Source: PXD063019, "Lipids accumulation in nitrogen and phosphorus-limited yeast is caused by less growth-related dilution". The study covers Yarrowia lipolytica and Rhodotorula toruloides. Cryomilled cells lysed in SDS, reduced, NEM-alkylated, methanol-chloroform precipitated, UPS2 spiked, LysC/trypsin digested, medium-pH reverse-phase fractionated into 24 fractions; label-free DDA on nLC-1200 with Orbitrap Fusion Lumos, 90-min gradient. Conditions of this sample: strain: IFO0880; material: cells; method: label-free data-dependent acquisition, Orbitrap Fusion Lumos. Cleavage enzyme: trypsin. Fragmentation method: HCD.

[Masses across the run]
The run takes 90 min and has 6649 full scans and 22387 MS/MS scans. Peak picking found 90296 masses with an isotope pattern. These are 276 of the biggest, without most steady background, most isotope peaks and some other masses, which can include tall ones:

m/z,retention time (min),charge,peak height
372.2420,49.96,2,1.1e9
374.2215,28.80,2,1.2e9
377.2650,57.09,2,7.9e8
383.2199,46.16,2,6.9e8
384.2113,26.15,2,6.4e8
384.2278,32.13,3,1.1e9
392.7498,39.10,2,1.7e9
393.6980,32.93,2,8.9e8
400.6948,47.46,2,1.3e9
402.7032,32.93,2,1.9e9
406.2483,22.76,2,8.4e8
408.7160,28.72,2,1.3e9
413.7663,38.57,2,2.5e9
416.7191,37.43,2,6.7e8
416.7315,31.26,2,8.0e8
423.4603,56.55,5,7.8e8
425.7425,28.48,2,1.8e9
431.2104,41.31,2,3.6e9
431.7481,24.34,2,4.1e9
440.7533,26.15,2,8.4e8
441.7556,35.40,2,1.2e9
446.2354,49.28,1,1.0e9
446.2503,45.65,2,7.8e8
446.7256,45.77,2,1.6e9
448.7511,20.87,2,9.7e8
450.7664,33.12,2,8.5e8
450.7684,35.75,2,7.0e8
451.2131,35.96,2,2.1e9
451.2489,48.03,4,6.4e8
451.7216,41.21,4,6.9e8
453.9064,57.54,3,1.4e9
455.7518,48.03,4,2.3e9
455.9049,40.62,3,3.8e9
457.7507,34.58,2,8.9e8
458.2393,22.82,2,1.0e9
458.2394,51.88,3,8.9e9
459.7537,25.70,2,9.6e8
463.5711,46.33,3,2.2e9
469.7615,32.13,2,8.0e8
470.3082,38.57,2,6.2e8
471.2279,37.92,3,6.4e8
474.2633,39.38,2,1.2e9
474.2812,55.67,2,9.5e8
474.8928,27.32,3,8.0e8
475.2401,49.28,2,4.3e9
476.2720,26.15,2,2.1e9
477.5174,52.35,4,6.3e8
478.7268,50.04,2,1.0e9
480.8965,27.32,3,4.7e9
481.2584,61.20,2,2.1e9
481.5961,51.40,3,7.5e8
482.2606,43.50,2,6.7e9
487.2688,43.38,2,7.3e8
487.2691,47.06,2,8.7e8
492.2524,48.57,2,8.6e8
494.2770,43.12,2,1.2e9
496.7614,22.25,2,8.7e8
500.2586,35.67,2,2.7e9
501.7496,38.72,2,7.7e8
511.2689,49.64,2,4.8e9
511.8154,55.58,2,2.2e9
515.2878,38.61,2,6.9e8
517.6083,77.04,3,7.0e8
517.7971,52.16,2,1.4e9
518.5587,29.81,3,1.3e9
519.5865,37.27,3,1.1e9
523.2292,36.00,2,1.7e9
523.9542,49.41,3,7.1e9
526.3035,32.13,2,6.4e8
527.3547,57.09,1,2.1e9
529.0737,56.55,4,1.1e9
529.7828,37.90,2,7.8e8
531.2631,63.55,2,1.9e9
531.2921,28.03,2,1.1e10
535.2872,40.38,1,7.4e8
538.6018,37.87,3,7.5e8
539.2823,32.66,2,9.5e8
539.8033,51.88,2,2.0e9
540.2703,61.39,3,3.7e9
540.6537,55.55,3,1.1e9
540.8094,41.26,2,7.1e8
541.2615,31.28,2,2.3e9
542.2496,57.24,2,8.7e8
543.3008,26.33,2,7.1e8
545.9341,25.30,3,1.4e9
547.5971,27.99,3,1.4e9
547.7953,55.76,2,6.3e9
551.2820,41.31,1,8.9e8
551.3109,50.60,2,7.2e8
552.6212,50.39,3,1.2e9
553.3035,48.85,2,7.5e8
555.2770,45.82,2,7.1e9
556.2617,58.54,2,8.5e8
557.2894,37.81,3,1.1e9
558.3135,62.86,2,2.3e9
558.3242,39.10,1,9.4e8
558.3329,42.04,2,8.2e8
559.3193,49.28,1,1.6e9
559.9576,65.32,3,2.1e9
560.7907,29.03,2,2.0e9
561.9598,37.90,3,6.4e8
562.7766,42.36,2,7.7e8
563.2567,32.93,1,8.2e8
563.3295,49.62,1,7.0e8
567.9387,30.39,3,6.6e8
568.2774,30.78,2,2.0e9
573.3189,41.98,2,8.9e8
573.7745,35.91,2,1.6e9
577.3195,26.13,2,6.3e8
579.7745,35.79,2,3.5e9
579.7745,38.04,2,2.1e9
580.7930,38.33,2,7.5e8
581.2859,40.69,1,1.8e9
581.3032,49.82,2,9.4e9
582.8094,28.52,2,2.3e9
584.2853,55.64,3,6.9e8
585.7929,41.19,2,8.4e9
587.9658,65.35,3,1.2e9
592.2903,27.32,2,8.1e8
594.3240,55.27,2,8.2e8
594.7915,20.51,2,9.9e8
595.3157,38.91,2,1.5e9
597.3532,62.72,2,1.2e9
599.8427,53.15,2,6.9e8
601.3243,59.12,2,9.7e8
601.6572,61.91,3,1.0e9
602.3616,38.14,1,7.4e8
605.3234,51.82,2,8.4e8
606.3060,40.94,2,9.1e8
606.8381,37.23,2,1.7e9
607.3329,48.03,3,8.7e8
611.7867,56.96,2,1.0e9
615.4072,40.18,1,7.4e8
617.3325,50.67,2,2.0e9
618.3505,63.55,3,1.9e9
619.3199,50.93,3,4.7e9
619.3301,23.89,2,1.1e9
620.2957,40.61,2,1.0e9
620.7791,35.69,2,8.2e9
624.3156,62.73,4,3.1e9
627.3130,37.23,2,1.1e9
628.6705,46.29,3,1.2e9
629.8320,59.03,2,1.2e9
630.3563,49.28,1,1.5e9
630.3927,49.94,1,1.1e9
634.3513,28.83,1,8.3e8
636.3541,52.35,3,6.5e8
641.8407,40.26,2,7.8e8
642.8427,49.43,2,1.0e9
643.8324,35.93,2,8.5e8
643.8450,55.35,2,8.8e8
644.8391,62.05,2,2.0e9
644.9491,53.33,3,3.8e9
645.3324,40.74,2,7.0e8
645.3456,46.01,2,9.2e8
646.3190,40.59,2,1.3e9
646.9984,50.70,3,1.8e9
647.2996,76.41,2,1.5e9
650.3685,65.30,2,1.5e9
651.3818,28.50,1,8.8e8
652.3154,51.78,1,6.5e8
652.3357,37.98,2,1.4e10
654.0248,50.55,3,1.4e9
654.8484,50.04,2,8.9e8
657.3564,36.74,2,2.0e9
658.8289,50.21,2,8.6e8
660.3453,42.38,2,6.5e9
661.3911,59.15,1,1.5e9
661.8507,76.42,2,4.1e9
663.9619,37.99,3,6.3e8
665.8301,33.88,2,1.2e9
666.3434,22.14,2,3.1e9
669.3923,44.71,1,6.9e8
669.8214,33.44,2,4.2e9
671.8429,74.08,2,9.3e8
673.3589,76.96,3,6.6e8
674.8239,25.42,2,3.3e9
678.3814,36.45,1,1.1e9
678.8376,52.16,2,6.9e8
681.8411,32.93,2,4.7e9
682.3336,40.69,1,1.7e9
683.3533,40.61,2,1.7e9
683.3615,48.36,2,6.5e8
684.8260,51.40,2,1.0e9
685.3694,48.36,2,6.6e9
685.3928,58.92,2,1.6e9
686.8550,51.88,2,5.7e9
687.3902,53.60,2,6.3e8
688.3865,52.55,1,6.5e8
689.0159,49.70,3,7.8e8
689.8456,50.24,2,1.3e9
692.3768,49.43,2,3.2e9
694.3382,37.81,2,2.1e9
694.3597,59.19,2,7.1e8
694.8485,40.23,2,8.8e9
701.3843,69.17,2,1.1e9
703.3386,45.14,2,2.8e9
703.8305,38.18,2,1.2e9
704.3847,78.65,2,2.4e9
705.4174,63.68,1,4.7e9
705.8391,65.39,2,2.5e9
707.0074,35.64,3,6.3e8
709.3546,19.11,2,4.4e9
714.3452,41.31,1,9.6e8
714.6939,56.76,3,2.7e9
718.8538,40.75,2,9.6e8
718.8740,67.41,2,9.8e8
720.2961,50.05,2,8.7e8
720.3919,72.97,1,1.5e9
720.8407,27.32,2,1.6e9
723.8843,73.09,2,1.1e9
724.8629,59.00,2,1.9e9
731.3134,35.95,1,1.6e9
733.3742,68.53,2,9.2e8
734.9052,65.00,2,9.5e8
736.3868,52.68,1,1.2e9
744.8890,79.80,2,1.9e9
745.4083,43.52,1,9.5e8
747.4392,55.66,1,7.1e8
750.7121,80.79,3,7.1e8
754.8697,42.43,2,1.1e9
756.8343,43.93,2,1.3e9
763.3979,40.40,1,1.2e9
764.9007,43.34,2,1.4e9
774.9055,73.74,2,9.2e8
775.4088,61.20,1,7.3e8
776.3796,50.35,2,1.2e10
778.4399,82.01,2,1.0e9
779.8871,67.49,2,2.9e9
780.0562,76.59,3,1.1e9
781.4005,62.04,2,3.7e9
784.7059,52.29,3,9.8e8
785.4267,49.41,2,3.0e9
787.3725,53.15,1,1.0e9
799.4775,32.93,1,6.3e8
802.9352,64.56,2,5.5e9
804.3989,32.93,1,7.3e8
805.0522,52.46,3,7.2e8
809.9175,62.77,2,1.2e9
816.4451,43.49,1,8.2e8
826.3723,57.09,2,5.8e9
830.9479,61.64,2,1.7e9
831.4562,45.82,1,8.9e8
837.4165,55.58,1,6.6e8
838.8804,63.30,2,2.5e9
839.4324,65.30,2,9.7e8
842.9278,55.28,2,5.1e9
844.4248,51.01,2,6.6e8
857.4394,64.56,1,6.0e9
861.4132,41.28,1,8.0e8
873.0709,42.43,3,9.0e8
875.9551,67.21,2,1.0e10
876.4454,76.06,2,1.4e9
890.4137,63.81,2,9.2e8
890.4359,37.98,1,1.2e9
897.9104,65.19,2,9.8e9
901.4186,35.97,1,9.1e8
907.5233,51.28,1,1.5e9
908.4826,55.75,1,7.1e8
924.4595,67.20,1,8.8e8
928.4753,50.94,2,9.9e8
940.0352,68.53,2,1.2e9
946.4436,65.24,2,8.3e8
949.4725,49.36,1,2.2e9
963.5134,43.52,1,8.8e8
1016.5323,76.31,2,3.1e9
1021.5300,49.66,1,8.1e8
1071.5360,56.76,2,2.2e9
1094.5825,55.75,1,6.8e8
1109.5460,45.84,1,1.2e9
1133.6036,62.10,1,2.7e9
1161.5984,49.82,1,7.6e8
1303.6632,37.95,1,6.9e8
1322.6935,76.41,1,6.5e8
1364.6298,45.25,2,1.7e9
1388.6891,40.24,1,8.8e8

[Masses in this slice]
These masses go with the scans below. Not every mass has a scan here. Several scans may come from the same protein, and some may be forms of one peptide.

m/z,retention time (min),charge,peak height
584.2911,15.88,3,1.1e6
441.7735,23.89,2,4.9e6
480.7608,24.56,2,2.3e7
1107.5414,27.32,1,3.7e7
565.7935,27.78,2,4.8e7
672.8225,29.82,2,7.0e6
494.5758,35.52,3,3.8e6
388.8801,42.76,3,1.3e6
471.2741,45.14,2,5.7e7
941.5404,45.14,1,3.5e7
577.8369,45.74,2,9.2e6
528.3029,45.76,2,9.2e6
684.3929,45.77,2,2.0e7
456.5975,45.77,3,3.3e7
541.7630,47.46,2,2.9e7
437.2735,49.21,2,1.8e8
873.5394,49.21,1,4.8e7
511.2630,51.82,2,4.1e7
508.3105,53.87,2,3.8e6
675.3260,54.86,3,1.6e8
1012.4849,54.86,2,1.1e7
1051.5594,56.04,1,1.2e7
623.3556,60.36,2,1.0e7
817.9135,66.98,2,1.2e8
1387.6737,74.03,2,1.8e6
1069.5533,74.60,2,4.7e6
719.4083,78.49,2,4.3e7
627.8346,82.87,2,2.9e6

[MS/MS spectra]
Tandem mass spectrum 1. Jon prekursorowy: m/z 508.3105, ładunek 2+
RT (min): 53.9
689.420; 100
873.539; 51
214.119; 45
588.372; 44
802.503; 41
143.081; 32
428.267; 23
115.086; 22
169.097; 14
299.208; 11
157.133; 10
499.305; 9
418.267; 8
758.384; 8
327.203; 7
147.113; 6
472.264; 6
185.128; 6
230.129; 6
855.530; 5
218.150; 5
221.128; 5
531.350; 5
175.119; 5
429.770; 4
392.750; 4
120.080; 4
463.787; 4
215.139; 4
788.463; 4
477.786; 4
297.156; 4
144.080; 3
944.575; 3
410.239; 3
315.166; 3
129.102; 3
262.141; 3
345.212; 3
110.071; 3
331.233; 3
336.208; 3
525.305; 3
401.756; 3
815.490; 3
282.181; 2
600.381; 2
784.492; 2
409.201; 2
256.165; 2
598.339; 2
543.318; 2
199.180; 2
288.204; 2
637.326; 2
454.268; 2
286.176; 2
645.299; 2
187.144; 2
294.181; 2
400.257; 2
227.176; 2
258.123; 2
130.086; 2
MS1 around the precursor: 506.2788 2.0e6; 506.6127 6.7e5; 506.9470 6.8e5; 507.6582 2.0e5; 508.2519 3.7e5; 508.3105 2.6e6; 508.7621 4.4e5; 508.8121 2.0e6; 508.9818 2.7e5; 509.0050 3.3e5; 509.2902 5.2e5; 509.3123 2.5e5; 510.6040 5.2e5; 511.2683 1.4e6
Peak identities:
147.113 y1 +K
218.150 y2 +A
331.233 y3 +L
418.267 y4 +S
531.350 y5 +L
588.372 y6 +G
689.420 y7 +T
345.212 y7(2+)
802.503 y8 +L
401.756 y8(2+)
873.539 y9 +A
944.575 y10 +A
143.081 b2 +AA
214.119 b3 +A
327.203 b4 +L
129.102 y1-H2O
130.086 y1-NH3
400.257 y4-H2O
286.176 y6-NH3(2+)
336.208 y7-H2O(2+)
784.492 y8-H2O
392.750 y8-H2O(2+)
855.530 y9-H2O
428.267 y9-H2O(2+)
463.787 y10-H2O(2+)
410.239 b5-H2O
115.086 a2
299.208 a4
499.305 precursor-H2O(2+)
157.133 AL-CO internal
185.128 AL internal
187.144 LT-CO internal
215.139 LT internal
256.165 AAL internal
Matches:
1. AAALTGLSLAK: 99%
From: FGENESH: predicted gene_11.181 protein (FGENESH: predicted gene_11.181, A0A0K3CJI0)

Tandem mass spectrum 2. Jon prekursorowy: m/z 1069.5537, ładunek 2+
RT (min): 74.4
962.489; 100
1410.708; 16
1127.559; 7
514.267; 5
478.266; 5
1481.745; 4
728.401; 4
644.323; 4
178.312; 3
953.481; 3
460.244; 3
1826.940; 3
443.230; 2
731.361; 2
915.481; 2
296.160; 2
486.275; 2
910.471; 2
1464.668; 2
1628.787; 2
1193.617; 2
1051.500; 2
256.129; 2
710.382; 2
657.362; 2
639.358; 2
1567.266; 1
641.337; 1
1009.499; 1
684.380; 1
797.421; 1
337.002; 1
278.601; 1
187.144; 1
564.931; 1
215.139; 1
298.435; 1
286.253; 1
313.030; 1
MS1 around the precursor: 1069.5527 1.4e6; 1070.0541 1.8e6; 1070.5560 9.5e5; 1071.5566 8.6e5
Peak identities:
460.244 y4
644.323 y6 +PS
731.361 y7 +S
915.481 y9 +AL
1127.559 y11 +PD
1410.708 y14 +PSV
1481.745 y15 +A
1628.787 y16 +F
1826.940 y18 +PT
962.489 y19(2+) +P
215.139 b2 +TL
657.362 b6
728.401 b7 +A
953.481 y19-H2O(2+)
639.358 b6-H2O
710.382 b7-H2O
187.144 a2
256.129 APS internal
296.160 PPT internal
443.230 PPTF internal
514.267 PPTFA internal
Matches:
1. TLPPTFAPSVPDALSPSPTDK: 99%
From: DM2 domain-containing protein (AAT19DRAFT_12734, A0A2T0ACH5)

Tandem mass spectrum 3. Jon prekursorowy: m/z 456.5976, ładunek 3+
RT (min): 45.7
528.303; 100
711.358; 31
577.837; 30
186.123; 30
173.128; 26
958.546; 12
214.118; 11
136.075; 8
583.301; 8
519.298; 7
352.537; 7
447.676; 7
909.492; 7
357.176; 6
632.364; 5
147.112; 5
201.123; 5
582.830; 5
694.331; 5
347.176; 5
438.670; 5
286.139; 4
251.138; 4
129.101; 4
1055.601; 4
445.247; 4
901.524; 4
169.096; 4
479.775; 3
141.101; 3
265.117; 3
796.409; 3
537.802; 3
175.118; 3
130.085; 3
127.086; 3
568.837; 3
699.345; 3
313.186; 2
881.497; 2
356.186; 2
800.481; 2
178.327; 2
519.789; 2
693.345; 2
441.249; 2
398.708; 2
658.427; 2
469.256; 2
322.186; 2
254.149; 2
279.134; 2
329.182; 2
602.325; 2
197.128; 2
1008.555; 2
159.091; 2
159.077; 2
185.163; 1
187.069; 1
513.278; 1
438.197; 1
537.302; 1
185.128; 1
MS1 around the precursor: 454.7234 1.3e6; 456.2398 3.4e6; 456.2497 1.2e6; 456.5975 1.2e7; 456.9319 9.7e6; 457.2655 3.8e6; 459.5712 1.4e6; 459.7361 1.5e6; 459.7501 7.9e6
Peak identities:
147.112 y1 +K
800.481 y6
901.524 y7 +T
958.546 y8 +G
479.775 y8(2+)
1055.601 y9 +P
528.303 y9(2+)
352.537 y9(3+)
577.837 y10(2+) +V
214.118 b2 +NV
313.186 b3 +V
129.101 y1-H2O
130.085 y1-NH3
519.298 y9-H2O(2+)
519.789 y9-NH3(2+)
568.837 y10-H2O(2+)
186.123 a2
159.077 GT internal
197.128 VP internal
254.149 VPG internal
357.176 PGTT internal
513.278 PGTTR internal
159.091 W immonium
Matches:
1. NVVPGTTRPWLK: 99%
From: Lysophospholipase NTE1 (FGENESH: predicted gene_5.496, A0A0K3CEY8)

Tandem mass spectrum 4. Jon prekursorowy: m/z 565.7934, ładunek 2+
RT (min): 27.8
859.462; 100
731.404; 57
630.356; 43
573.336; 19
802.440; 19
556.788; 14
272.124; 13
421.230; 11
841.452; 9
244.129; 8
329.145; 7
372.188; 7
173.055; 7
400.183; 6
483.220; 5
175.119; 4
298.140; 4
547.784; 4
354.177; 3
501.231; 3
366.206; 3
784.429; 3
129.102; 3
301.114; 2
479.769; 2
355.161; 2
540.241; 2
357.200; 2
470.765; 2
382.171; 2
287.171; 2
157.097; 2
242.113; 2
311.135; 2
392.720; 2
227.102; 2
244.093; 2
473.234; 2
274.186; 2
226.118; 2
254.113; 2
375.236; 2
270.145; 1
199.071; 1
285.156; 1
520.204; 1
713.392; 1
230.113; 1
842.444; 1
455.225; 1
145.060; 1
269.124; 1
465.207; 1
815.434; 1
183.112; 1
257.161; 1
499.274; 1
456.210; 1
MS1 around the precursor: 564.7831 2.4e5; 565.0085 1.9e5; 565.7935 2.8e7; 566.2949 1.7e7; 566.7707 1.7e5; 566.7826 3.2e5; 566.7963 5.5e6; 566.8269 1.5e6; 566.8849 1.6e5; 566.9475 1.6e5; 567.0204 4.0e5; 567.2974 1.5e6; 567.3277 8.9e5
Peak identities:
175.119 y1 +R
274.186 y2 +V
375.236 y3 +T
573.336 y5 +PT
630.356 y6 +G
731.404 y7 +T
366.206 y7(2+)
802.440 y8 +A
859.462 y9 +G
479.769 y10(2+) +V
173.055 b2 +DG
272.124 b3 +V
329.145 b4 +G
400.183 b5 +A
501.231 b6 +T
257.161 y2-NH3
713.392 y7-H2O
357.200 y7-H2O(2+)
784.429 y8-H2O
392.720 y8-H2O(2+)
841.452 y9-H2O
842.444 y9-NH3
421.230 y9-H2O(2+)
470.765 y10-H2O(2+)
499.274 y11-H2O(2+)
254.113 b3-H2O
311.135 b4-H2O
382.171 b5-H2O
483.220 b6-H2O
540.241 b7-H2O
145.060 a2
244.129 a3
372.188 a5
473.234 a6
556.788 precursor-H2O(2+)
129.102 GV-CO internal
157.097 GV internal
230.113 GAT internal
285.156 GVGA internal
Matches:
1. DGVGATGPTTVR: 99%
From: Lysophospholipase NTE1 (FGENESH: predicted gene_5.496, A0A0K3CEY8)

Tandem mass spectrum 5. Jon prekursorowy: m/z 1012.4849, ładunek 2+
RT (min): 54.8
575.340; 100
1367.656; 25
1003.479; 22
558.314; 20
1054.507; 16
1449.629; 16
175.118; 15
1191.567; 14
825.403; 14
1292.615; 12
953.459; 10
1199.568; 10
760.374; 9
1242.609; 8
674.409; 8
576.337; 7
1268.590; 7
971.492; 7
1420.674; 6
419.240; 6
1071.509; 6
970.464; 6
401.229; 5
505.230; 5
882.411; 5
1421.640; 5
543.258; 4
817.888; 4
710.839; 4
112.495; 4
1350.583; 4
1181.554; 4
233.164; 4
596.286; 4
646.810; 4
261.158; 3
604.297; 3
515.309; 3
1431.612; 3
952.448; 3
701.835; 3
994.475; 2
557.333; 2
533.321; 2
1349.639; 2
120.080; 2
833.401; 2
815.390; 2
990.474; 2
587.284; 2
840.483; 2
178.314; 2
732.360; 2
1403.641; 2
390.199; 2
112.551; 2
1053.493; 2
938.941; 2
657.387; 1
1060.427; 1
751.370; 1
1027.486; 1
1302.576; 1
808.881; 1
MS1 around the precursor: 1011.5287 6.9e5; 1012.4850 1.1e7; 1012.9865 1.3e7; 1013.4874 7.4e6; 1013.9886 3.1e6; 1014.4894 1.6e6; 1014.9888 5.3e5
Peak identities:
175.118 y1 +R
575.340 y4 +PFR
674.409 y5 +V
825.403 y6 +C(+47.98)
953.459 y7 +Q
1054.507 y8 +T
1191.567 y9 +H
596.286 y9(2+)
1292.615 y10 +T
646.810 y10(2+)
1420.674 y11 +Q
710.839 y11(2+)
760.374 y12(2+) +V
817.888 y13(2+) +D
882.411 y14(2+) +E
261.158 b2 +FL
390.199 b3 +E
505.230 b4 +D
604.297 b5 +V
732.360 b6 +Q
833.401 b7 +T
970.464 b8 +H
1071.509 b9 +T
1199.568 b10 +Q
1449.629 b12 +C(+47.98)V
557.333 y4-H2O
558.314 y4-NH3
657.387 y5-NH3
587.284 y9-H2O(2+)
1403.641 y11-NH3
701.835 y11-H2O(2+)
751.370 y12-H2O(2+)
808.881 y13-H2O(2+)
815.390 b7-H2O
952.448 b8-H2O
1053.493 b9-H2O
1181.554 b10-H2O
1431.612 b12-H2O
233.164 a2
1421.640 a12
1003.479 precursor-H2O(2+)
401.229 PFR internal
120.080 F immonium
Matches:
1. FLEDVQTHTQC(+47.98)VPFRR: 90%
From: FGENESH: predicted gene_11.181 protein (FGENESH: predicted gene_11.181, A0A0K3CJI0)

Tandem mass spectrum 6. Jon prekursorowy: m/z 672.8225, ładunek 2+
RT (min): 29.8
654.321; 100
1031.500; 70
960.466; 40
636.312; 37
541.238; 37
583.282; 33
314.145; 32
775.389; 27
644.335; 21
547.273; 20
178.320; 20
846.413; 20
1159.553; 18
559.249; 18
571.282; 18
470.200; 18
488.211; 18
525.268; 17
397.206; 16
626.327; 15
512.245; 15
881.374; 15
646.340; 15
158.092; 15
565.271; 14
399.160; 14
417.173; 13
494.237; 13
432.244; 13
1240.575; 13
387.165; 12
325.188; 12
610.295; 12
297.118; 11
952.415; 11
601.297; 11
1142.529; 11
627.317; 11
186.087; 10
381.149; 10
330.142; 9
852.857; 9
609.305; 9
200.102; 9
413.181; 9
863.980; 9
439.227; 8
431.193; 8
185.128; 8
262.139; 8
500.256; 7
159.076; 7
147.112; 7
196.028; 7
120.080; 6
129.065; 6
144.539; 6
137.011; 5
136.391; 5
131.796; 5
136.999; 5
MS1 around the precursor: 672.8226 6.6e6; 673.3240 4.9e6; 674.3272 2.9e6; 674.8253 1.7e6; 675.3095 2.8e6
Peak identities:
147.112 y1 +K
262.139 y2 +D
432.244 y4 +GL
547.273 y5 +N(+0.98)
646.340 y6 +V
775.389 y7 +E
846.413 y8 +A
960.466 y9 +N
1031.500 y10 +A
1159.553 y11 +Q
186.087 b2 +NA
314.145 b3 +Q
1142.529 y11-NH3
571.282 y11-H2O(2+)
297.118 b3-NH3
952.415 b10-H2O
158.092 a2
Matches:
1. NAQANAEVN(+0.98)GLDK: 99%
From: FGENESH: predicted gene_11.181 protein (FGENESH: predicted gene_11.181, A0A0K3CJI0)

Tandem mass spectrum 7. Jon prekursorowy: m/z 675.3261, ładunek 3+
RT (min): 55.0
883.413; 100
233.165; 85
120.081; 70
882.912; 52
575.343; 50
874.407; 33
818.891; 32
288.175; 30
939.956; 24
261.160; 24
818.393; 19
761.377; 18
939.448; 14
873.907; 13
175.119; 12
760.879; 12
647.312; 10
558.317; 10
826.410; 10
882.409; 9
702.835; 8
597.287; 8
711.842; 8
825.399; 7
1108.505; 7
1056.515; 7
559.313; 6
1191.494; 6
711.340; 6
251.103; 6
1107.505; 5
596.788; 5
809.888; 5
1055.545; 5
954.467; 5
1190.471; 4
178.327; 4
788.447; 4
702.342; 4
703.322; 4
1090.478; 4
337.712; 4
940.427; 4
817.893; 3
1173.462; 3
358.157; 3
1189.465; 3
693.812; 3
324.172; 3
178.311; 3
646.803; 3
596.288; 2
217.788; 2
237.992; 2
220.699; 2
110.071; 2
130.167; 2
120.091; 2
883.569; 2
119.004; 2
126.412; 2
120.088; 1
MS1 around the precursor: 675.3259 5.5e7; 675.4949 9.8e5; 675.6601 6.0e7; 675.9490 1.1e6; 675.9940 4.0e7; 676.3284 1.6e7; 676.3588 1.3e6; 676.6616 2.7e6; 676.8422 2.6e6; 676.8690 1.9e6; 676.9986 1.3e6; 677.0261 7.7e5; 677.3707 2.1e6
Same neutral mass as scan 5, at another charge and at about the same time. Recurring here: that scan's b2, y1, y4, y6, y9(2+), y10(2+), y13(2+) and y14(2+).
Peak identities:
175.119 y1 +R
575.343 y4 +PFR
288.175 y4(2+)
337.712 y5(2+) +V
825.399 y6 +C(+47.98)
596.288 y9(2+) +HTQ
646.803 y10(2+) +T
817.893 y13(2+) +DVQ
882.409 y14(2+) +E
261.160 b2 +FL
558.317 y4-NH3
873.907 y14-NH3(2+)
233.165 a2
110.071 H immonium
120.081 F immonium
Matches:
1. FLEDVQTHTQC(+47.98)VPFRR: 90%
From: FGENESH: predicted gene_11.181 protein (FGENESH: predicted gene_11.181, A0A0K3CJI0)

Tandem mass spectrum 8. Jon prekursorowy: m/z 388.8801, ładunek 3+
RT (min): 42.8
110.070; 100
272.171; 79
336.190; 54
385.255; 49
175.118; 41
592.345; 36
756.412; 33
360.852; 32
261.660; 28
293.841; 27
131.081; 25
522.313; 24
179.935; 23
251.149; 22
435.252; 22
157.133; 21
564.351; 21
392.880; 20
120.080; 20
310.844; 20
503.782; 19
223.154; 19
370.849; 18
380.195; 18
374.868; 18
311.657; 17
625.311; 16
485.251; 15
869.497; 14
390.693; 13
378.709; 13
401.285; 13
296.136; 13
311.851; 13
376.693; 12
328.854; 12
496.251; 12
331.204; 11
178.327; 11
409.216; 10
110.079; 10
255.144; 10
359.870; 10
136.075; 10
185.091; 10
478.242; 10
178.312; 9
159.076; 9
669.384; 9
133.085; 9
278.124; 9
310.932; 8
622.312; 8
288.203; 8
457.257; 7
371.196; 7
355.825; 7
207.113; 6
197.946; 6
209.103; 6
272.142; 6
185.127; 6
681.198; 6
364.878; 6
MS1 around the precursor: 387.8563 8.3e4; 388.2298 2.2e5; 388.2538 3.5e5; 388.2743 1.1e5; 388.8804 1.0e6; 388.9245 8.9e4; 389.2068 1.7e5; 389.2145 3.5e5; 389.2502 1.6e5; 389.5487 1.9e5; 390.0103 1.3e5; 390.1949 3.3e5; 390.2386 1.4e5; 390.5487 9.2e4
Peak identities:
175.118 y1 +R
272.171 y2 +P
385.255 y3 +I
522.313 y4 +H
261.660 y4(2+)
669.384 y5 +F
756.412 y6 +S
378.709 y6(2+)
869.497 y7 +L
435.252 y7(2+)
503.782 y8(2+) +H
336.190 y8(3+)
359.870 y9(3+) +A
159.076 b2 +SA
296.136 b3 +H
409.216 b4 +L
496.251 b5 +S
390.693 b7(2+) +FH
255.144 y2-NH3
278.124 b3-H2O
478.242 b5-H2O
625.311 b6-H2O
131.081 a2
209.103 AH internal
223.154 HL-CO internal
251.149 HL internal
485.251 HLSF internal
110.070 H immonium
120.080 F immonium
Matches:
1. SAHLSFHIPR: 99%
From: Protein arginine N-methyltransferase (FGENESH: predicted gene_1.567, A0A0K3CC19)

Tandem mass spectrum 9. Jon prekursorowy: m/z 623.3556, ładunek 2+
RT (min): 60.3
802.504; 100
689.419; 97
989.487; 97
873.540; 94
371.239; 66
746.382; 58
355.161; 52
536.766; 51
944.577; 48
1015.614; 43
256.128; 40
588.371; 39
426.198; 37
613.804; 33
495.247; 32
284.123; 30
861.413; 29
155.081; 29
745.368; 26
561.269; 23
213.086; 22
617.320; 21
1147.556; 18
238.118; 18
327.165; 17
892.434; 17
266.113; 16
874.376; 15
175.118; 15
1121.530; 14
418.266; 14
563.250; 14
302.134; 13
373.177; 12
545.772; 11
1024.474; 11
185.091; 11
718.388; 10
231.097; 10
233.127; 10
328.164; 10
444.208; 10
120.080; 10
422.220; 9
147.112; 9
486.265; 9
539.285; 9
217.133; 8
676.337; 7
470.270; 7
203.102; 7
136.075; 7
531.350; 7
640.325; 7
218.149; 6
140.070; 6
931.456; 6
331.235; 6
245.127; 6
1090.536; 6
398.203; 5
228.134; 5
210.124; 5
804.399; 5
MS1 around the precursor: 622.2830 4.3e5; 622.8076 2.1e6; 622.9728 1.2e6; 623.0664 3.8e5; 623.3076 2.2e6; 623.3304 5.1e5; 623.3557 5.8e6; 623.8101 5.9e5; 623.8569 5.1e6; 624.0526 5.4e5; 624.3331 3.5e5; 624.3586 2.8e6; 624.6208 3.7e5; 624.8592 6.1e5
Against scan 1, this peptide measures about 230.09 Da heavier. The peaks in common include that scan's y3, y4, y5, y6, y7, y8, y9 and y10. Shifted by that mass: scan 1's b3 to 444.208 (b5 here).
Peak identities:
147.112 y1 +K
218.149 y2 +A
331.235 y3 +L
418.266 y4 +S
531.350 y5 +L
588.371 y6 +G
689.419 y7 +T
802.504 y8 +L
873.540 y9 +A
944.577 y10 +A
1015.614 y11 +A
231.097 b2 +ET
302.134 b3 +A
444.208 b5 +AA
213.086 b2-H2O
284.123 b3-H2O
355.161 b4-H2O
426.198 b5-H2O
539.285 b6-H2O
640.325 b7-H2O
203.102 a2
Matches:
1. ETAAALTGLSLAK: 99%
From: FGENESH: predicted gene_11.181 protein (FGENESH: predicted gene_11.181, A0A0K3CJI0)
Further peaks fit a co-eluting peptide: LRAEFEPYGQITSC(+125.05)K [z=3] - b4 470.270, y4 563.250, y5 676.337, b6 746.382, y7 861.413, y8 1024.474, y9 1121.530

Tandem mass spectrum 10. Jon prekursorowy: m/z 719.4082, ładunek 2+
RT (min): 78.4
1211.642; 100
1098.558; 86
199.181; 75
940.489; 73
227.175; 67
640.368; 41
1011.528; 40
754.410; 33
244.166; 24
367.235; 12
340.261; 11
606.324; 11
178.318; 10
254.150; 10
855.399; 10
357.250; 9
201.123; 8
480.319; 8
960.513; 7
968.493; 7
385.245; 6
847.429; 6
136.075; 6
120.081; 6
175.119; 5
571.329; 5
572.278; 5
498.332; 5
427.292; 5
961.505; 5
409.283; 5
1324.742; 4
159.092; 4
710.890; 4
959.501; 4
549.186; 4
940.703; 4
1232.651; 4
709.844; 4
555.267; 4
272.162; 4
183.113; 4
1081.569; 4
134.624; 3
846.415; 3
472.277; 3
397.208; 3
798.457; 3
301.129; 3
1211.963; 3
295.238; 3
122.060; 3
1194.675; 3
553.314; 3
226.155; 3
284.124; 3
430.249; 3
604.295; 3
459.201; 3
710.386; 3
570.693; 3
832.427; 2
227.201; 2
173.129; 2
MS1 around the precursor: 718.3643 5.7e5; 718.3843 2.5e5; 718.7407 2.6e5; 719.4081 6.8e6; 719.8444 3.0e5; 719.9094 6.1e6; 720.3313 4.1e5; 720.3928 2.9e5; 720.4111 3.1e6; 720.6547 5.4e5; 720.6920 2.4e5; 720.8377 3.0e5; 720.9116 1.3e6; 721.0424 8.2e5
Peak identities:
244.166 y2 +PK
357.250 y3 +L
472.277 y4 +D
640.368 y6 +PA
754.410 y7 +N
940.489 y8 +W
1011.528 y9 +A
1098.558 y10 +S
1211.642 y11 +L
606.324 y11(2+)
227.175 b2 +II
340.261 b3 +L
427.292 b4 +S
498.332 b5 +A
798.457 b7 +WN
1081.569 b10 +PAD
226.155 y2-H2O
409.283 b4-H2O
480.319 b5-H2O
199.181 a2
710.890 precursor-NH3(2+)
173.129 LS-CO internal
183.113 LS-H2O internal
201.123 LS internal
254.150 LSA-H2O internal
272.162 LSA internal
284.124 PAD internal
301.129 WN internal
385.245 ILSA internal
397.208 PADL internal
459.201 SAWN internal
159.092 W immonium
Matches:
1. IILSAWNPADLPK: 99%
From: thymidylate synthase (FGENESH: predicted gene_14.81, A0A0K3CQB4)

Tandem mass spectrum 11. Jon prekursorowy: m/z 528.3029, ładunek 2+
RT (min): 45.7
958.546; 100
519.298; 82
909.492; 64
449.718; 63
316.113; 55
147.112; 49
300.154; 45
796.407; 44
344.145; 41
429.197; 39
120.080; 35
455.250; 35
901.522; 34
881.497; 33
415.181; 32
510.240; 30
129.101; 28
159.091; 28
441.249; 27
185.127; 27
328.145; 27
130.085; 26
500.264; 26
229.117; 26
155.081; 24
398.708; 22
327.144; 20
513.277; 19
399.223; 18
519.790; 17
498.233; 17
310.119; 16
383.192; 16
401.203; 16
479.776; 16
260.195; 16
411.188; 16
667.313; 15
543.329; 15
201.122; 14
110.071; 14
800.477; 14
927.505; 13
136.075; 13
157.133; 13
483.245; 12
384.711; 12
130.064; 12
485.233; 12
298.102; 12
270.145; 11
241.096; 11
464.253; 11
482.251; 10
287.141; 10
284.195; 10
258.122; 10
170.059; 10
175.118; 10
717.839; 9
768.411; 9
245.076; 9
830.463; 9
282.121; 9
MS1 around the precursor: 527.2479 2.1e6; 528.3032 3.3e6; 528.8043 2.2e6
Relative to scan 3, the neutral mass is about 312.18 Da lighter. The two peak together, so the shorter may have broken off the longer in the ion source. Shared peaks include that scan's y1, y6, y7, y8 and y8(2+).
Peak identities:
147.112 y1 +K
260.195 y2 +L
543.329 y4 +PW
800.477 y6 +TR
901.522 y7 +T
958.546 y8 +G
479.776 y8(2+)
155.081 b2 +PG
513.277 b5 +TTR
796.407 b7 +PW
398.708 b7(2+)
909.492 b8 +L
455.250 b8(2+)
129.101 y1-H2O
130.085 y1-NH3
768.411 a7
881.497 a8
519.298 precursor-H2O(2+)
519.790 precursor-NH3(2+)
159.091 W immonium
Matches:
1. PGTTRPWLK: 99%
From: Lysophospholipase NTE1 (FGENESH: predicted gene_5.496, A0A0K3CEY8)

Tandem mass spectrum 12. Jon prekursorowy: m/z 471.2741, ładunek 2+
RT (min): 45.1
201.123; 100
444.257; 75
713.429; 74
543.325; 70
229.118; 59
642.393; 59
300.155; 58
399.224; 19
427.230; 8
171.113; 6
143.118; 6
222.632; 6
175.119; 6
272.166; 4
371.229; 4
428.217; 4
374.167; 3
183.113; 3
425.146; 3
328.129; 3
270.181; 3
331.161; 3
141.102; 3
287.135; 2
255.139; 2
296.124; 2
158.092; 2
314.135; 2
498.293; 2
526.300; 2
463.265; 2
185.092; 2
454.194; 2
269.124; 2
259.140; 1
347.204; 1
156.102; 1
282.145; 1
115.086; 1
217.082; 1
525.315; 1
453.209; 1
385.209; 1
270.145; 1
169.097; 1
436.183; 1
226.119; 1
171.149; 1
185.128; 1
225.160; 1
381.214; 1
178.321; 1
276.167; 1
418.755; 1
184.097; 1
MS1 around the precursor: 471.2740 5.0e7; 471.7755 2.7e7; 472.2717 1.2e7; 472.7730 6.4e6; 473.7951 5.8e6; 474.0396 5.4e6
Peak identities:
175.119 y1 +R
276.167 y2 +T
347.204 y3 +A
444.257 y4 +P
222.632 y4(2+)
543.325 y5 +V
272.166 y5(2+)
642.393 y6 +V
713.429 y7 +A
229.118 b2 +DL
300.155 b3 +A
399.224 b4 +V
498.293 b5 +V
158.092 y1-NH3
259.140 y2-NH3
427.230 y4-NH3
525.315 y5-H2O
526.300 y5-NH3
282.145 b3-H2O
381.214 b4-H2O
201.123 a2
371.229 a4
141.102 PA-CO internal
143.118 AV-CO internal
169.097 PA internal
171.113 AV internal
185.128 LA internal
270.145 PAT internal
270.181 AVV internal
Matches:
1. DLAVVPATR: 99%
From: Uncharacterized protein (FGENESH: predicted gene_13.132, A0A0K3CT86)

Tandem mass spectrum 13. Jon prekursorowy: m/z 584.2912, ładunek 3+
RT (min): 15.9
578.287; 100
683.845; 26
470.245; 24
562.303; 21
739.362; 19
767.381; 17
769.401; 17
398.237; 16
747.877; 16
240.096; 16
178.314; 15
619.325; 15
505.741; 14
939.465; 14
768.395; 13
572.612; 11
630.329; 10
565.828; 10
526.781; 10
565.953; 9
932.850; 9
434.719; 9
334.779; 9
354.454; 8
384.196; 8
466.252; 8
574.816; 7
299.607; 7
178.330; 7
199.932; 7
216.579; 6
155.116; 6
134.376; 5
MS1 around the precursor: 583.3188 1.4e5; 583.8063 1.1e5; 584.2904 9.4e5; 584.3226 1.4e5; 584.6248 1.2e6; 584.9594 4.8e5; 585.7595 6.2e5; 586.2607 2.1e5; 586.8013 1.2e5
Peak identities:
630.329 y5
767.381 y6 +H
384.196 y6(2+)
434.719 y7(2+) +T
939.465 y8 +A
470.245 y8(2+)
526.781 y9(2+) +I
562.303 y10(2+) +A
619.325 y11(2+) +N
683.845 y12(2+) +E
747.877 y13(2+) +Q
739.362 y13-NH3(2+)
240.096 b2-NH3
578.287 precursor-H2O(3+)
Matches:
1. QQQENAIATHQAQQR: 99%
From: DM2 domain-containing protein (AAT19DRAFT_12734, A0A2T0ACH5)

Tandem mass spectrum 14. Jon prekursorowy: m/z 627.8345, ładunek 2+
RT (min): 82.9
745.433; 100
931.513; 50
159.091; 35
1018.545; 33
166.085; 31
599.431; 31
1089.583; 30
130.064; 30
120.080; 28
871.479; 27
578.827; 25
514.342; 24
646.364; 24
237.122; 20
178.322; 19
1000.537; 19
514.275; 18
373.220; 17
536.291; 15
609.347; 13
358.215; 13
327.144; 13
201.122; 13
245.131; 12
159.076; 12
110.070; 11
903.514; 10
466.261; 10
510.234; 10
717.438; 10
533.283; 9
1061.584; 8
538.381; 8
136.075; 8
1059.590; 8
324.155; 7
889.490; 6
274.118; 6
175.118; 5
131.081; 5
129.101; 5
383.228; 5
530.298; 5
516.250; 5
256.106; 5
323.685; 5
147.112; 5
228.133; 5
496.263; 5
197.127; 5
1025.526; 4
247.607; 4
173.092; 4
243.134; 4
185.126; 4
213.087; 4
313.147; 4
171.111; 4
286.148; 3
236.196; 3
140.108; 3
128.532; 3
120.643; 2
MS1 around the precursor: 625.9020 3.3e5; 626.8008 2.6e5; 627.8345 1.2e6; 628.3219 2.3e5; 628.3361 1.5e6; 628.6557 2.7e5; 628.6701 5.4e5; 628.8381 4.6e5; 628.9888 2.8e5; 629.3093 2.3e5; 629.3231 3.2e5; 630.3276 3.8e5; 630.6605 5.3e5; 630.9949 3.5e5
Peak identities:
166.085 y1 +F
237.122 y2 +A
324.155 y3 +S
510.234 y4 +W
533.283 b4
646.364 b5 +L
323.685 b5(2+)
745.433 b6 +V
373.220 b6(2+)
931.513 b7 +W
466.261 b7(2+)
1018.545 b8 +S
1089.583 b9 +A
516.250 b4-NH3
1000.537 b8-H2O
536.291 b9-H2O(2+)
717.438 a6
903.514 a7
1061.584 a9
131.081 SA-CO internal
159.076 SA internal
256.106 WS-H2O internal
274.118 WS internal
120.080 F immonium
159.091 W immonium
Matches:
1. RFTQLVWSAF: 99%
From: RHTO0S10e07536g1_1 (RHTO0S_10e07536g, A0A061B5Q5)

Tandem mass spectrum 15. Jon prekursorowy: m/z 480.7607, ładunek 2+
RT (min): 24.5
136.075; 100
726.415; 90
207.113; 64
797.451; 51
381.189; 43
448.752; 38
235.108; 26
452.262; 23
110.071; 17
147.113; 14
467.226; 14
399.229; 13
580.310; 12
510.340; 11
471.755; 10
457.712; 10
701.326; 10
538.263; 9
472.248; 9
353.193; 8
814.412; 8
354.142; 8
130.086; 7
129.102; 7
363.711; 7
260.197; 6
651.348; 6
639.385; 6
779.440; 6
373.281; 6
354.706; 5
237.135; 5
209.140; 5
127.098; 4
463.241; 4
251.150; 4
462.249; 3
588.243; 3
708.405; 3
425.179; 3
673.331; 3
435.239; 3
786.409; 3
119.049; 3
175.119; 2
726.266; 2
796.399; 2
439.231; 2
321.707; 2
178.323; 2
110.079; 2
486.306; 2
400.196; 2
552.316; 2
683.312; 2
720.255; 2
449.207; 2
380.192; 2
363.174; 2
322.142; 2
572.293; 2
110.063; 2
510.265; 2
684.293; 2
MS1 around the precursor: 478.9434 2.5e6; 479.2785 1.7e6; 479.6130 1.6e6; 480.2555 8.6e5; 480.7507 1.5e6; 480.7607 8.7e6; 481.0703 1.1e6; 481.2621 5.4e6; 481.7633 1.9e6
Peak identities:
147.113 y1 +K
260.197 y2 +I
373.281 y3 +L
510.340 y4 +H
639.385 y5 +Q(+0.98)
726.415 y6 +S
363.711 y6(2+)
797.451 y7 +A
399.229 y7(2+)
235.108 b2 +YA
322.142 b3 +S
588.243 b5 +Q(+0.98)H
701.326 b6 +L
814.412 b7 +I
129.102 y1-H2O
130.086 y1-NH3
708.405 y6-H2O
354.706 y6-H2O(2+)
779.440 y7-H2O
683.312 b6-H2O
684.293 b6-NH3
796.399 b7-H2O
207.113 a2
673.331 a6
471.755 precursor-H2O(2+)
472.248 precursor-NH3(2+)
251.150 HL internal
354.142 SQ(+0.98)H internal
380.192 Q(+0.98)HL internal
425.179 ASQ(+0.98)H internal
467.226 SQ(+0.98)HL internal
110.071 H immonium
136.075 Y immonium
Matches:
1. YASQ(+0.98)HLIK: 50%
2. YASQ(+0.98)HLLK: 50%
From: FGENESH: predicted gene_11.181 protein (FGENESH: predicted gene_11.181, A0A0K3CJI0)

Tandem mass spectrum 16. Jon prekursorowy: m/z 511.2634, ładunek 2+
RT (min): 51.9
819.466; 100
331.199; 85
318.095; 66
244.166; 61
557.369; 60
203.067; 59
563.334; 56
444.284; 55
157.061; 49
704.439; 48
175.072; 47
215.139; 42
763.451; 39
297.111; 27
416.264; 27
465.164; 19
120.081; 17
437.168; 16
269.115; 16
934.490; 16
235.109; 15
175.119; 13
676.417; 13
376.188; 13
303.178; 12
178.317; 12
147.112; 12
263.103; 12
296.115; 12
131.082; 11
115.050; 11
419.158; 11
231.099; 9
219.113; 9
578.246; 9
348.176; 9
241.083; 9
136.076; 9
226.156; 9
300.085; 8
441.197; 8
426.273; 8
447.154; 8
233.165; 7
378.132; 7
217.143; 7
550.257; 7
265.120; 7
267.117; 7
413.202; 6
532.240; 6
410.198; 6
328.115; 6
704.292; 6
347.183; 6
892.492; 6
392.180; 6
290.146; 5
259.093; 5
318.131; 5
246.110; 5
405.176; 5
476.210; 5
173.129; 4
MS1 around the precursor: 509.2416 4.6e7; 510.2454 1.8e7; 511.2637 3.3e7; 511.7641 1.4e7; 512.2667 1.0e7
Peak identities:
147.112 y1 +K
244.166 y2 +P
331.199 y3 +S
444.284 y4 +I
557.369 y5 +I
704.439 y6 +F
819.466 y7 +D
934.490 y8 +D
203.067 b2 +SD
318.095 b3 +D
465.164 b4 +F
578.246 b5 +I
226.156 y2-H2O
426.273 y4-H2O
300.085 b3-H2O
447.154 b4-H2O
175.072 a2
437.168 a4
550.257 a5
235.109 DF-CO internal
263.103 DF internal
376.188 DFI internal
378.132 DDF internal
120.081 F immonium
Matches:
1. SDDFIISPK: 99%
From: thymidylate synthase (FGENESH: predicted gene_14.81, A0A0K3CQB4)
Further peaks fit a co-eluting peptide: EESLFLQR [z=2] - y1 175.119, b2 259.093, y2 303.178, y3 416.264, y4 563.334, y5 676.417, y6 763.451, y7 892.492

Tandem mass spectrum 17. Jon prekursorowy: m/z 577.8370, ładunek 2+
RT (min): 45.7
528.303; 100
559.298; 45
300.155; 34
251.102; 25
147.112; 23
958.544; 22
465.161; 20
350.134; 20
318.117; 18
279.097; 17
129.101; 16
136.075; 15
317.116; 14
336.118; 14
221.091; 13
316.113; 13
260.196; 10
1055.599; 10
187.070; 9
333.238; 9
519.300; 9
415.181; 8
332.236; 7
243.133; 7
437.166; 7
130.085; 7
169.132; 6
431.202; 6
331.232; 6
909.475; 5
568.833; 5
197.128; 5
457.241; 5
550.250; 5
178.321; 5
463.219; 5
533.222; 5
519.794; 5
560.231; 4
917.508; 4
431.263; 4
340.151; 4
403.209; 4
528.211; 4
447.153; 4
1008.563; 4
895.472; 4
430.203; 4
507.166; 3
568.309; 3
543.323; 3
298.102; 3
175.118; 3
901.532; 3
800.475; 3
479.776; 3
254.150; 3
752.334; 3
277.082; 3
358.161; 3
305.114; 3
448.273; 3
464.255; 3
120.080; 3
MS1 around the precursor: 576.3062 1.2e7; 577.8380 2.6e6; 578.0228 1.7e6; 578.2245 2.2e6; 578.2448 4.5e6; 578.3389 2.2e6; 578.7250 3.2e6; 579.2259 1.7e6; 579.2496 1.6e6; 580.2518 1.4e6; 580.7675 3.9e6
Compared with scan 11, this peptide measures about 99.07 Da heavier. The two peak together, so the shorter may have broken off the longer in the ion source. Shared peaks include that scan's y1, y2, y4, y6, y7, y8 and y8(2+). Moved by the same mass: scan 11's b2 to 254.150 (b3 here), b7 to 895.472 (b8 here), b8 to 1008.563 (b9 here).
Peak identities:
147.112 y1 +K
260.196 y2 +L
543.323 y4 +PW
800.475 y6 +TR
901.532 y7 +T
958.544 y8 +G
479.776 y8(2+)
1055.599 y9 +P
528.303 y9(2+)
197.128 b2 +VP
254.150 b3 +G
895.472 b8
1008.563 b9 +L
129.101 y1-H2O
130.085 y1-NH3
519.300 y9-H2O(2+)
519.794 y9-NH3(2+)
169.132 a2
568.833 precursor-H2O(2+)
Matches:
1. VPGTTRPWLK: 99%
From: Lysophospholipase NTE1 (FGENESH: predicted gene_5.496, A0A0K3CEY8)

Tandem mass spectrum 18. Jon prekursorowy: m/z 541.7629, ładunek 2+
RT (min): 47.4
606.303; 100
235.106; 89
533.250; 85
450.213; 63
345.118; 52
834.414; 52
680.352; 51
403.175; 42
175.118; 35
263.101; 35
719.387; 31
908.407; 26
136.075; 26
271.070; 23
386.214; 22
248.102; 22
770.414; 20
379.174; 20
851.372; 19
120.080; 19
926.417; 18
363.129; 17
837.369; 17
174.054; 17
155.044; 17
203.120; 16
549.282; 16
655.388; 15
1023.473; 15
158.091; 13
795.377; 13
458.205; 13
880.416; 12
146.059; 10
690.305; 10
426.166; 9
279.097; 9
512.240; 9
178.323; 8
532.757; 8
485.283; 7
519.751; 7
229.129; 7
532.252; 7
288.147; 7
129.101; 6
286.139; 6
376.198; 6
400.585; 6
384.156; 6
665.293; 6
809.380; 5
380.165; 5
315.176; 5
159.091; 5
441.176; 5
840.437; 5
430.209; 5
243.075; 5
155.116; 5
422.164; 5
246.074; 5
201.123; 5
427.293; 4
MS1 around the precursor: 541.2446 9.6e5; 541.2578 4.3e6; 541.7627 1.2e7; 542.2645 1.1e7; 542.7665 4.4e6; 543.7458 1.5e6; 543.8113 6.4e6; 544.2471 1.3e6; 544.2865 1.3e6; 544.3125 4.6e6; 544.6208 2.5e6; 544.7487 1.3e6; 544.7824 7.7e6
Peak identities:
175.118 y1 +R
680.352 y5
795.377 y6 +D
926.417 y7 +M
288.147 b2 +RM
403.175 b3 +D
690.305 b5 +WT
837.369 b6 +F
908.407 b7 +A
158.091 y1-NH3
229.129 y2-NH3
376.198 y3-NH3
809.380 a6
880.416 a7
532.757 precursor-H2O(2+)
533.250 precursor-NH3(2+)
120.080 F immonium
159.091 W immonium
Matches:
1. RMDWTFAR: 99%
From: DM2 domain-containing protein (AAT19DRAFT_12734, A0A2T0ACH5)

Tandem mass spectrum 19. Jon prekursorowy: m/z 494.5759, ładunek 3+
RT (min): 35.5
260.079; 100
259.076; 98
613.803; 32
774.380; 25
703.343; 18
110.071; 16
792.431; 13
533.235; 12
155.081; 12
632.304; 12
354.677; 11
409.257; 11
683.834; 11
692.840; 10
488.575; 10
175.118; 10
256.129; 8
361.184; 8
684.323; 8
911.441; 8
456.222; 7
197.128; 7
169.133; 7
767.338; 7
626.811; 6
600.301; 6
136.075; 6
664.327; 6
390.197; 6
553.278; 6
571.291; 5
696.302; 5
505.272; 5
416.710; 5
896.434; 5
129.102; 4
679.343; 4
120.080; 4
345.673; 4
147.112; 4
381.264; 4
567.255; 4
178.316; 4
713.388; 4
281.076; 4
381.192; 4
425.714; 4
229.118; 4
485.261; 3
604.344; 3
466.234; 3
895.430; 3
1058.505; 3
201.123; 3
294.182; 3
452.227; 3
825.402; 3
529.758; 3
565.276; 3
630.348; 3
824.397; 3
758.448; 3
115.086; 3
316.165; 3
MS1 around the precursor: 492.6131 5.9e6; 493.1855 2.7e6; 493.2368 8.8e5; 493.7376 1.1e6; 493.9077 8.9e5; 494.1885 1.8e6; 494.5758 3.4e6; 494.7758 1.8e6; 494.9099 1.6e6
Peak identities:
175.118 y1 +R
361.184 y3 +AD
533.235 y5 +GD
632.304 y6 +V
703.343 y7 +A
774.380 y8 +A
911.441 y9 +H
456.222 y9(2+)
1058.505 y10 +F
529.758 y10(2+)
565.276 y11(2+) +A
613.803 y12(2+) +P
664.327 y13(2+) +T
692.840 y14(2+) +G
155.081 b2 +PG
256.129 b3 +T
571.291 b6 +PAF
354.677 b7(2+) +H
390.197 b8(2+) +A
425.714 b9(2+) +A
683.834 y14-H2O(2+)
684.323 y14-NH3(2+)
553.278 b6-H2O
345.673 b7-H2O(2+)
381.192 b8-H2O(2+)
416.710 b9-H2O(2+)
488.575 precursor-H2O(3+)
316.165 PAF internal
110.071 H immonium
120.080 F immonium
Matches:
1. PGTPAFHAAVGDADR: 99%
From: Protein arginine N-methyltransferase (FGENESH: predicted gene_1.567, A0A0K3CC19)

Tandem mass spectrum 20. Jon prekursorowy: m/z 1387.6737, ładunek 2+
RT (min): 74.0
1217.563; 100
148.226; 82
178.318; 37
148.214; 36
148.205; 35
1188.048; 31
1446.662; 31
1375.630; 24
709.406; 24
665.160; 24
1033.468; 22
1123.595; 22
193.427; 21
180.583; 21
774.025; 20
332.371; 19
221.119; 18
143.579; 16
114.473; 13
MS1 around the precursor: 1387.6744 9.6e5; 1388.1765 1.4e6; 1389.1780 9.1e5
Peak identities:
1033.468 y10
1217.563 y12 +PS
1375.630 y14 +SA
1446.662 y15 +A
1188.048 y25(2+)
Matches:
1. AGALSPVLGGSEAAFASAPSPM(+15.99)LGSNEGGR: 60%
2. another sequence or form: 40%
From: Protein arginine N-methyltransferase (FGENESH: predicted gene_1.567, A0A0K3CC19), if the peptide is right

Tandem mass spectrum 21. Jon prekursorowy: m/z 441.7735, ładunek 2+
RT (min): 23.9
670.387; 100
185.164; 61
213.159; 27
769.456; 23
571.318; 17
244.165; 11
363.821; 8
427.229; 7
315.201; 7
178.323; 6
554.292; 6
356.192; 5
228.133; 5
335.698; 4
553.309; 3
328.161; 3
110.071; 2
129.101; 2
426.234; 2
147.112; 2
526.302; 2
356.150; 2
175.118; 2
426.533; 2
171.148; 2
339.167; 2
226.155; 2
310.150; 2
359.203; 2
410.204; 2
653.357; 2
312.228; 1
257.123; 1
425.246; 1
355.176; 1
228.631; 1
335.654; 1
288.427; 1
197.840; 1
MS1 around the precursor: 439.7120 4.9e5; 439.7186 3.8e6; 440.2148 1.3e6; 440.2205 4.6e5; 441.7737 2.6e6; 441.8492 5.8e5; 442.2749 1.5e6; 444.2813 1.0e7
Peak identities:
147.112 y1 +K
244.165 y2 +P
315.201 y3 +A
571.318 y5 +QQ
670.387 y6 +V
335.698 y6(2+)
769.456 y7 +V
213.159 b2 +IV
312.228 b3 +V
129.101 y1-H2O
226.155 y2-H2O
425.246 y4-H2O
426.234 y4-NH3
554.292 y5-NH3
653.357 y6-NH3
185.164 a2
228.133 VQ internal
257.123 QQ internal
328.161 QQA internal
356.192 VQQ internal
427.229 VQQA internal
Matches:
1. IVVQQAPK: 99%
From: FGENESH: predicted gene_11.181 protein (FGENESH: predicted gene_11.181, A0A0K3CJI0)

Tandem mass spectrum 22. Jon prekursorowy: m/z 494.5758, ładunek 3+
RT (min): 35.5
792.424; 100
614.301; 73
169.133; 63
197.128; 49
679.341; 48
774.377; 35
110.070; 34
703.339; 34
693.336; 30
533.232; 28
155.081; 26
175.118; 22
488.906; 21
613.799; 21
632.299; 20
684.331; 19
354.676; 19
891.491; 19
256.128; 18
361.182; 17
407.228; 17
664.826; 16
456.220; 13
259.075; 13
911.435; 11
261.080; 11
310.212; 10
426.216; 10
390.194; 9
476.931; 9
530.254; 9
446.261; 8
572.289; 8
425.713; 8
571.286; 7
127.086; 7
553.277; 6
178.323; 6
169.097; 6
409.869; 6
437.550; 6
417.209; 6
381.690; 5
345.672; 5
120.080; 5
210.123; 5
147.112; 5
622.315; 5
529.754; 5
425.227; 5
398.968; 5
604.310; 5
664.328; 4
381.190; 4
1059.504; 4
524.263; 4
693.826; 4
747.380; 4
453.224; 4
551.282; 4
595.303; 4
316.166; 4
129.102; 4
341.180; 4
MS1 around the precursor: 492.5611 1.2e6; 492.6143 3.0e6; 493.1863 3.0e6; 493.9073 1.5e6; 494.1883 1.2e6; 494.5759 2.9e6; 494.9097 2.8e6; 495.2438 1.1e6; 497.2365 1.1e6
Same precursor as scan 19 and at about the same time. Recurring here: scan 19's y6, y7, y8, y9, y9(2+), y10(2+), y12(2+) and y13(2+).
Peak identities:
175.118 y1 +R
361.182 y3 +AD
533.232 y5 +GD
632.299 y6 +V
703.339 y7 +A
774.377 y8 +A
911.435 y9 +H
456.220 y9(2+)
529.754 y10(2+) +F
613.799 y12(2+) +PA
664.328 y13(2+) +T
155.081 b2 +PG
256.128 b3 +T
571.286 b6 +PAF
354.676 b7(2+) +H
390.194 b8(2+) +A
425.713 b9(2+) +A
553.277 b6-H2O
345.672 b7-H2O(2+)
381.190 b8-H2O(2+)
127.086 a2
488.906 precursor-NH3(3+)
169.097 PA internal
316.166 PAF internal
417.209 TPAF internal
453.224 PAFH internal
524.263 PAFHA internal
110.070 H immonium
120.080 F immonium
Matches:
1. PGTPAFHAAVGDADR: 99%
From: Protein arginine N-methyltransferase (FGENESH: predicted gene_1.567, A0A0K3CC19)

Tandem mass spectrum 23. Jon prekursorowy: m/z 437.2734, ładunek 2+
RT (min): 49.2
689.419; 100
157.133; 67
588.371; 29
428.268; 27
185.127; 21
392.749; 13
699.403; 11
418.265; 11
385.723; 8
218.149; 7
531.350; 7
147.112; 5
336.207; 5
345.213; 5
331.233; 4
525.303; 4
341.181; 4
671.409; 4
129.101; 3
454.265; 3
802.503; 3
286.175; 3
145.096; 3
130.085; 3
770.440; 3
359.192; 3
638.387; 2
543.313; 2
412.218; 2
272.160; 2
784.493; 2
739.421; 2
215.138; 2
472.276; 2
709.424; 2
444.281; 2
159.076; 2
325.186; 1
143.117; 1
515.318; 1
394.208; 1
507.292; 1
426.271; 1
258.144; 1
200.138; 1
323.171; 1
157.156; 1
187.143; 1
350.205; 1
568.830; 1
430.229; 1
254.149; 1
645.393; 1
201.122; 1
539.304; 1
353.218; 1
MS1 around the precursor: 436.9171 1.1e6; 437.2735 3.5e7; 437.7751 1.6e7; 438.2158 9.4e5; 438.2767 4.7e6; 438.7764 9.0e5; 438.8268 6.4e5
Relative to scan 1, the neutral mass is about 142.07 Da lighter. The peaks in common include scan 1's y2, y3, y4, y5, y6, y7, y7(2+) and y8. Moved by the same mass: that scan's b4 to 185.127 (b2 here).
Peak identities:
147.112 y1 +K
218.149 y2 +A
331.233 y3 +L
418.265 y4 +S
531.350 y5 +L
588.371 y6 +G
689.419 y7 +T
345.213 y7(2+)
802.503 y8 +L
185.127 b2 +AL
286.175 b3 +T
543.313 b6 +GLS
129.101 y1-H2O
130.085 y1-NH3
200.138 y2-H2O
201.122 y2-NH3
671.409 y7-H2O
336.207 y7-H2O(2+)
784.493 y8-H2O
392.749 y8-H2O(2+)
325.186 b4-H2O
525.303 b6-H2O
638.387 b7-H2O
709.424 b8-H2O
157.133 a2
515.318 a6
428.268 precursor-H2O(2+)
159.076 TG internal
187.143 LT-CO internal
215.138 LT internal
254.149 LTG-H2O internal
258.144 GLS internal
272.160 LTG internal
359.192 TGLS internal
Matches:
1. ALTGLSLAK: 99%
From: FGENESH: predicted gene_11.181 protein (FGENESH: predicted gene_11.181, A0A0K3CJI0)

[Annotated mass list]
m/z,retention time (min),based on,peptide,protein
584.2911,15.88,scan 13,QQQENAIATHQAQQR,DM2 domain-containing protein (A0A2T0ACH5)
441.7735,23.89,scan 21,IVVQQAPK,FGENESH: predicted gene_11.181 protein (A0A0K3CJI0)
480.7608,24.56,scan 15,YASQ(+0.98)HLIK (I or L uncertain),FGENESH: predicted gene_11.181 protein (A0A0K3CJI0)
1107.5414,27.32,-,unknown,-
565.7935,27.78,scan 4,DGVGATGPTTVR,Lysophospholipase NTE1 (A0A0K3CEY8)
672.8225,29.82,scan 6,NAQANAEVN(+0.98)GLDK,FGENESH: predicted gene_11.181 protein (A0A0K3CJI0)
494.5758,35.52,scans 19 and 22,PGTPAFHAAVGDADR,Protein arginine N-methyltransferase (A0A0K3CC19)
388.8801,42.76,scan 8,SAHLSFHIPR,Protein arginine N-methyltransferase (A0A0K3CC19)
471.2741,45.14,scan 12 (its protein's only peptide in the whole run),DLAVVPATR,Uncharacterized protein (A0A0K3CT86) (rests on one peptide)
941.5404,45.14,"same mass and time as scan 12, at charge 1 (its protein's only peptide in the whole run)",DLAVVPATR,Uncharacterized protein (A0A0K3CT86) (rests on one peptide)
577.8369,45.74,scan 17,VPGTTRPWLK,Lysophospholipase NTE1 (A0A0K3CEY8)
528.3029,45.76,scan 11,PGTTRPWLK,Lysophospholipase NTE1 (A0A0K3CEY8)
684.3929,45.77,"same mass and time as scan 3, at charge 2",NVVPGTTRPWLK,Lysophospholipase NTE1 (A0A0K3CEY8)
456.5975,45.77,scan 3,NVVPGTTRPWLK,Lysophospholipase NTE1 (A0A0K3CEY8)
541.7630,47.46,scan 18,RMDWTFAR,DM2 domain-containing protein (A0A2T0ACH5)
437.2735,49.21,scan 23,ALTGLSLAK,FGENESH: predicted gene_11.181 protein (A0A0K3CJI0)
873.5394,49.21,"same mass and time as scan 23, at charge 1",ALTGLSLAK,FGENESH: predicted gene_11.181 protein (A0A0K3CJI0)
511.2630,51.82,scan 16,SDDFIISPK,thymidylate synthase (A0A0K3CQB4)
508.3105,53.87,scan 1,AAALTGLSLAK,FGENESH: predicted gene_11.181 protein (A0A0K3CJI0)
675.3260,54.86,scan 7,FLEDVQTHTQC(+47.98)VPFRR,FGENESH: predicted gene_11.181 protein (A0A0K3CJI0)
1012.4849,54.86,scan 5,FLEDVQTHTQC(+47.98)VPFRR,FGENESH: predicted gene_11.181 protein (A0A0K3CJI0)
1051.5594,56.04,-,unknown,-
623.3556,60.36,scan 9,ETAAALTGLSLAK,FGENESH: predicted gene_11.181 protein (A0A0K3CJI0)
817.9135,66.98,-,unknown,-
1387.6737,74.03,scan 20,AGALSPVLGGSEAAFASAPSPM(+15.99)LGSNEGGR (uncertain),"Protein arginine N-methyltransferase (A0A0K3CC19), if the peptide is right"
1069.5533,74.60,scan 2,TLPPTFAPSVPDALSPSPTDK,DM2 domain-containing protein (A0A2T0ACH5)
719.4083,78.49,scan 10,IILSAWNPADLPK,thymidylate synthase (A0A0K3CQB4)
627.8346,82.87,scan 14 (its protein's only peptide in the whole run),RFTQLVWSAF,RHTO0S10e07536g1_1 (A0A061B5Q5) (rests on one peptide)

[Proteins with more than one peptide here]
- Scans 1, 5, 6, 7, 9, 15, 21 and 23: 7 peptides of FGENESH: predicted gene_11.181 protein (FGENESH: predicted gene_11.181, A0A0K3CJI0). These scans cover residues 35-42, 64-76, 80-95, 130-142 and 150-157 of its 217 residues.
- Scans 2, 13 and 18: 3 peptides of DM2 domain-containing protein (AAT19DRAFT_12734, A0A2T0ACH5). These scans cover residues 25-39, 105-125 and 150-157 of its 621 residues.
- Scans 3, 4, 11 and 17: 4 peptides of Lysophospholipase NTE1 (FGENESH: predicted gene_5.496, A0A0K3CEY8). These scans cover residues 916-927 and 1297-1308 of its 1677 residues.
- Scans 8, 19 and 22: 2 peptides of Protein arginine N-methyltransferase (FGENESH: predicted gene_1.567, A0A0K3CC19). These scans cover residues 256-270 and 642-651 of its 836 residues. Scan 20 may belong here too.
- Scans 10 and 16: 2 peptides of thymidylate synthase (FGENESH: predicted gene_14.81, A0A0K3CQB4). These scans cover residues 172-184 and 301-309 of its 324 residues.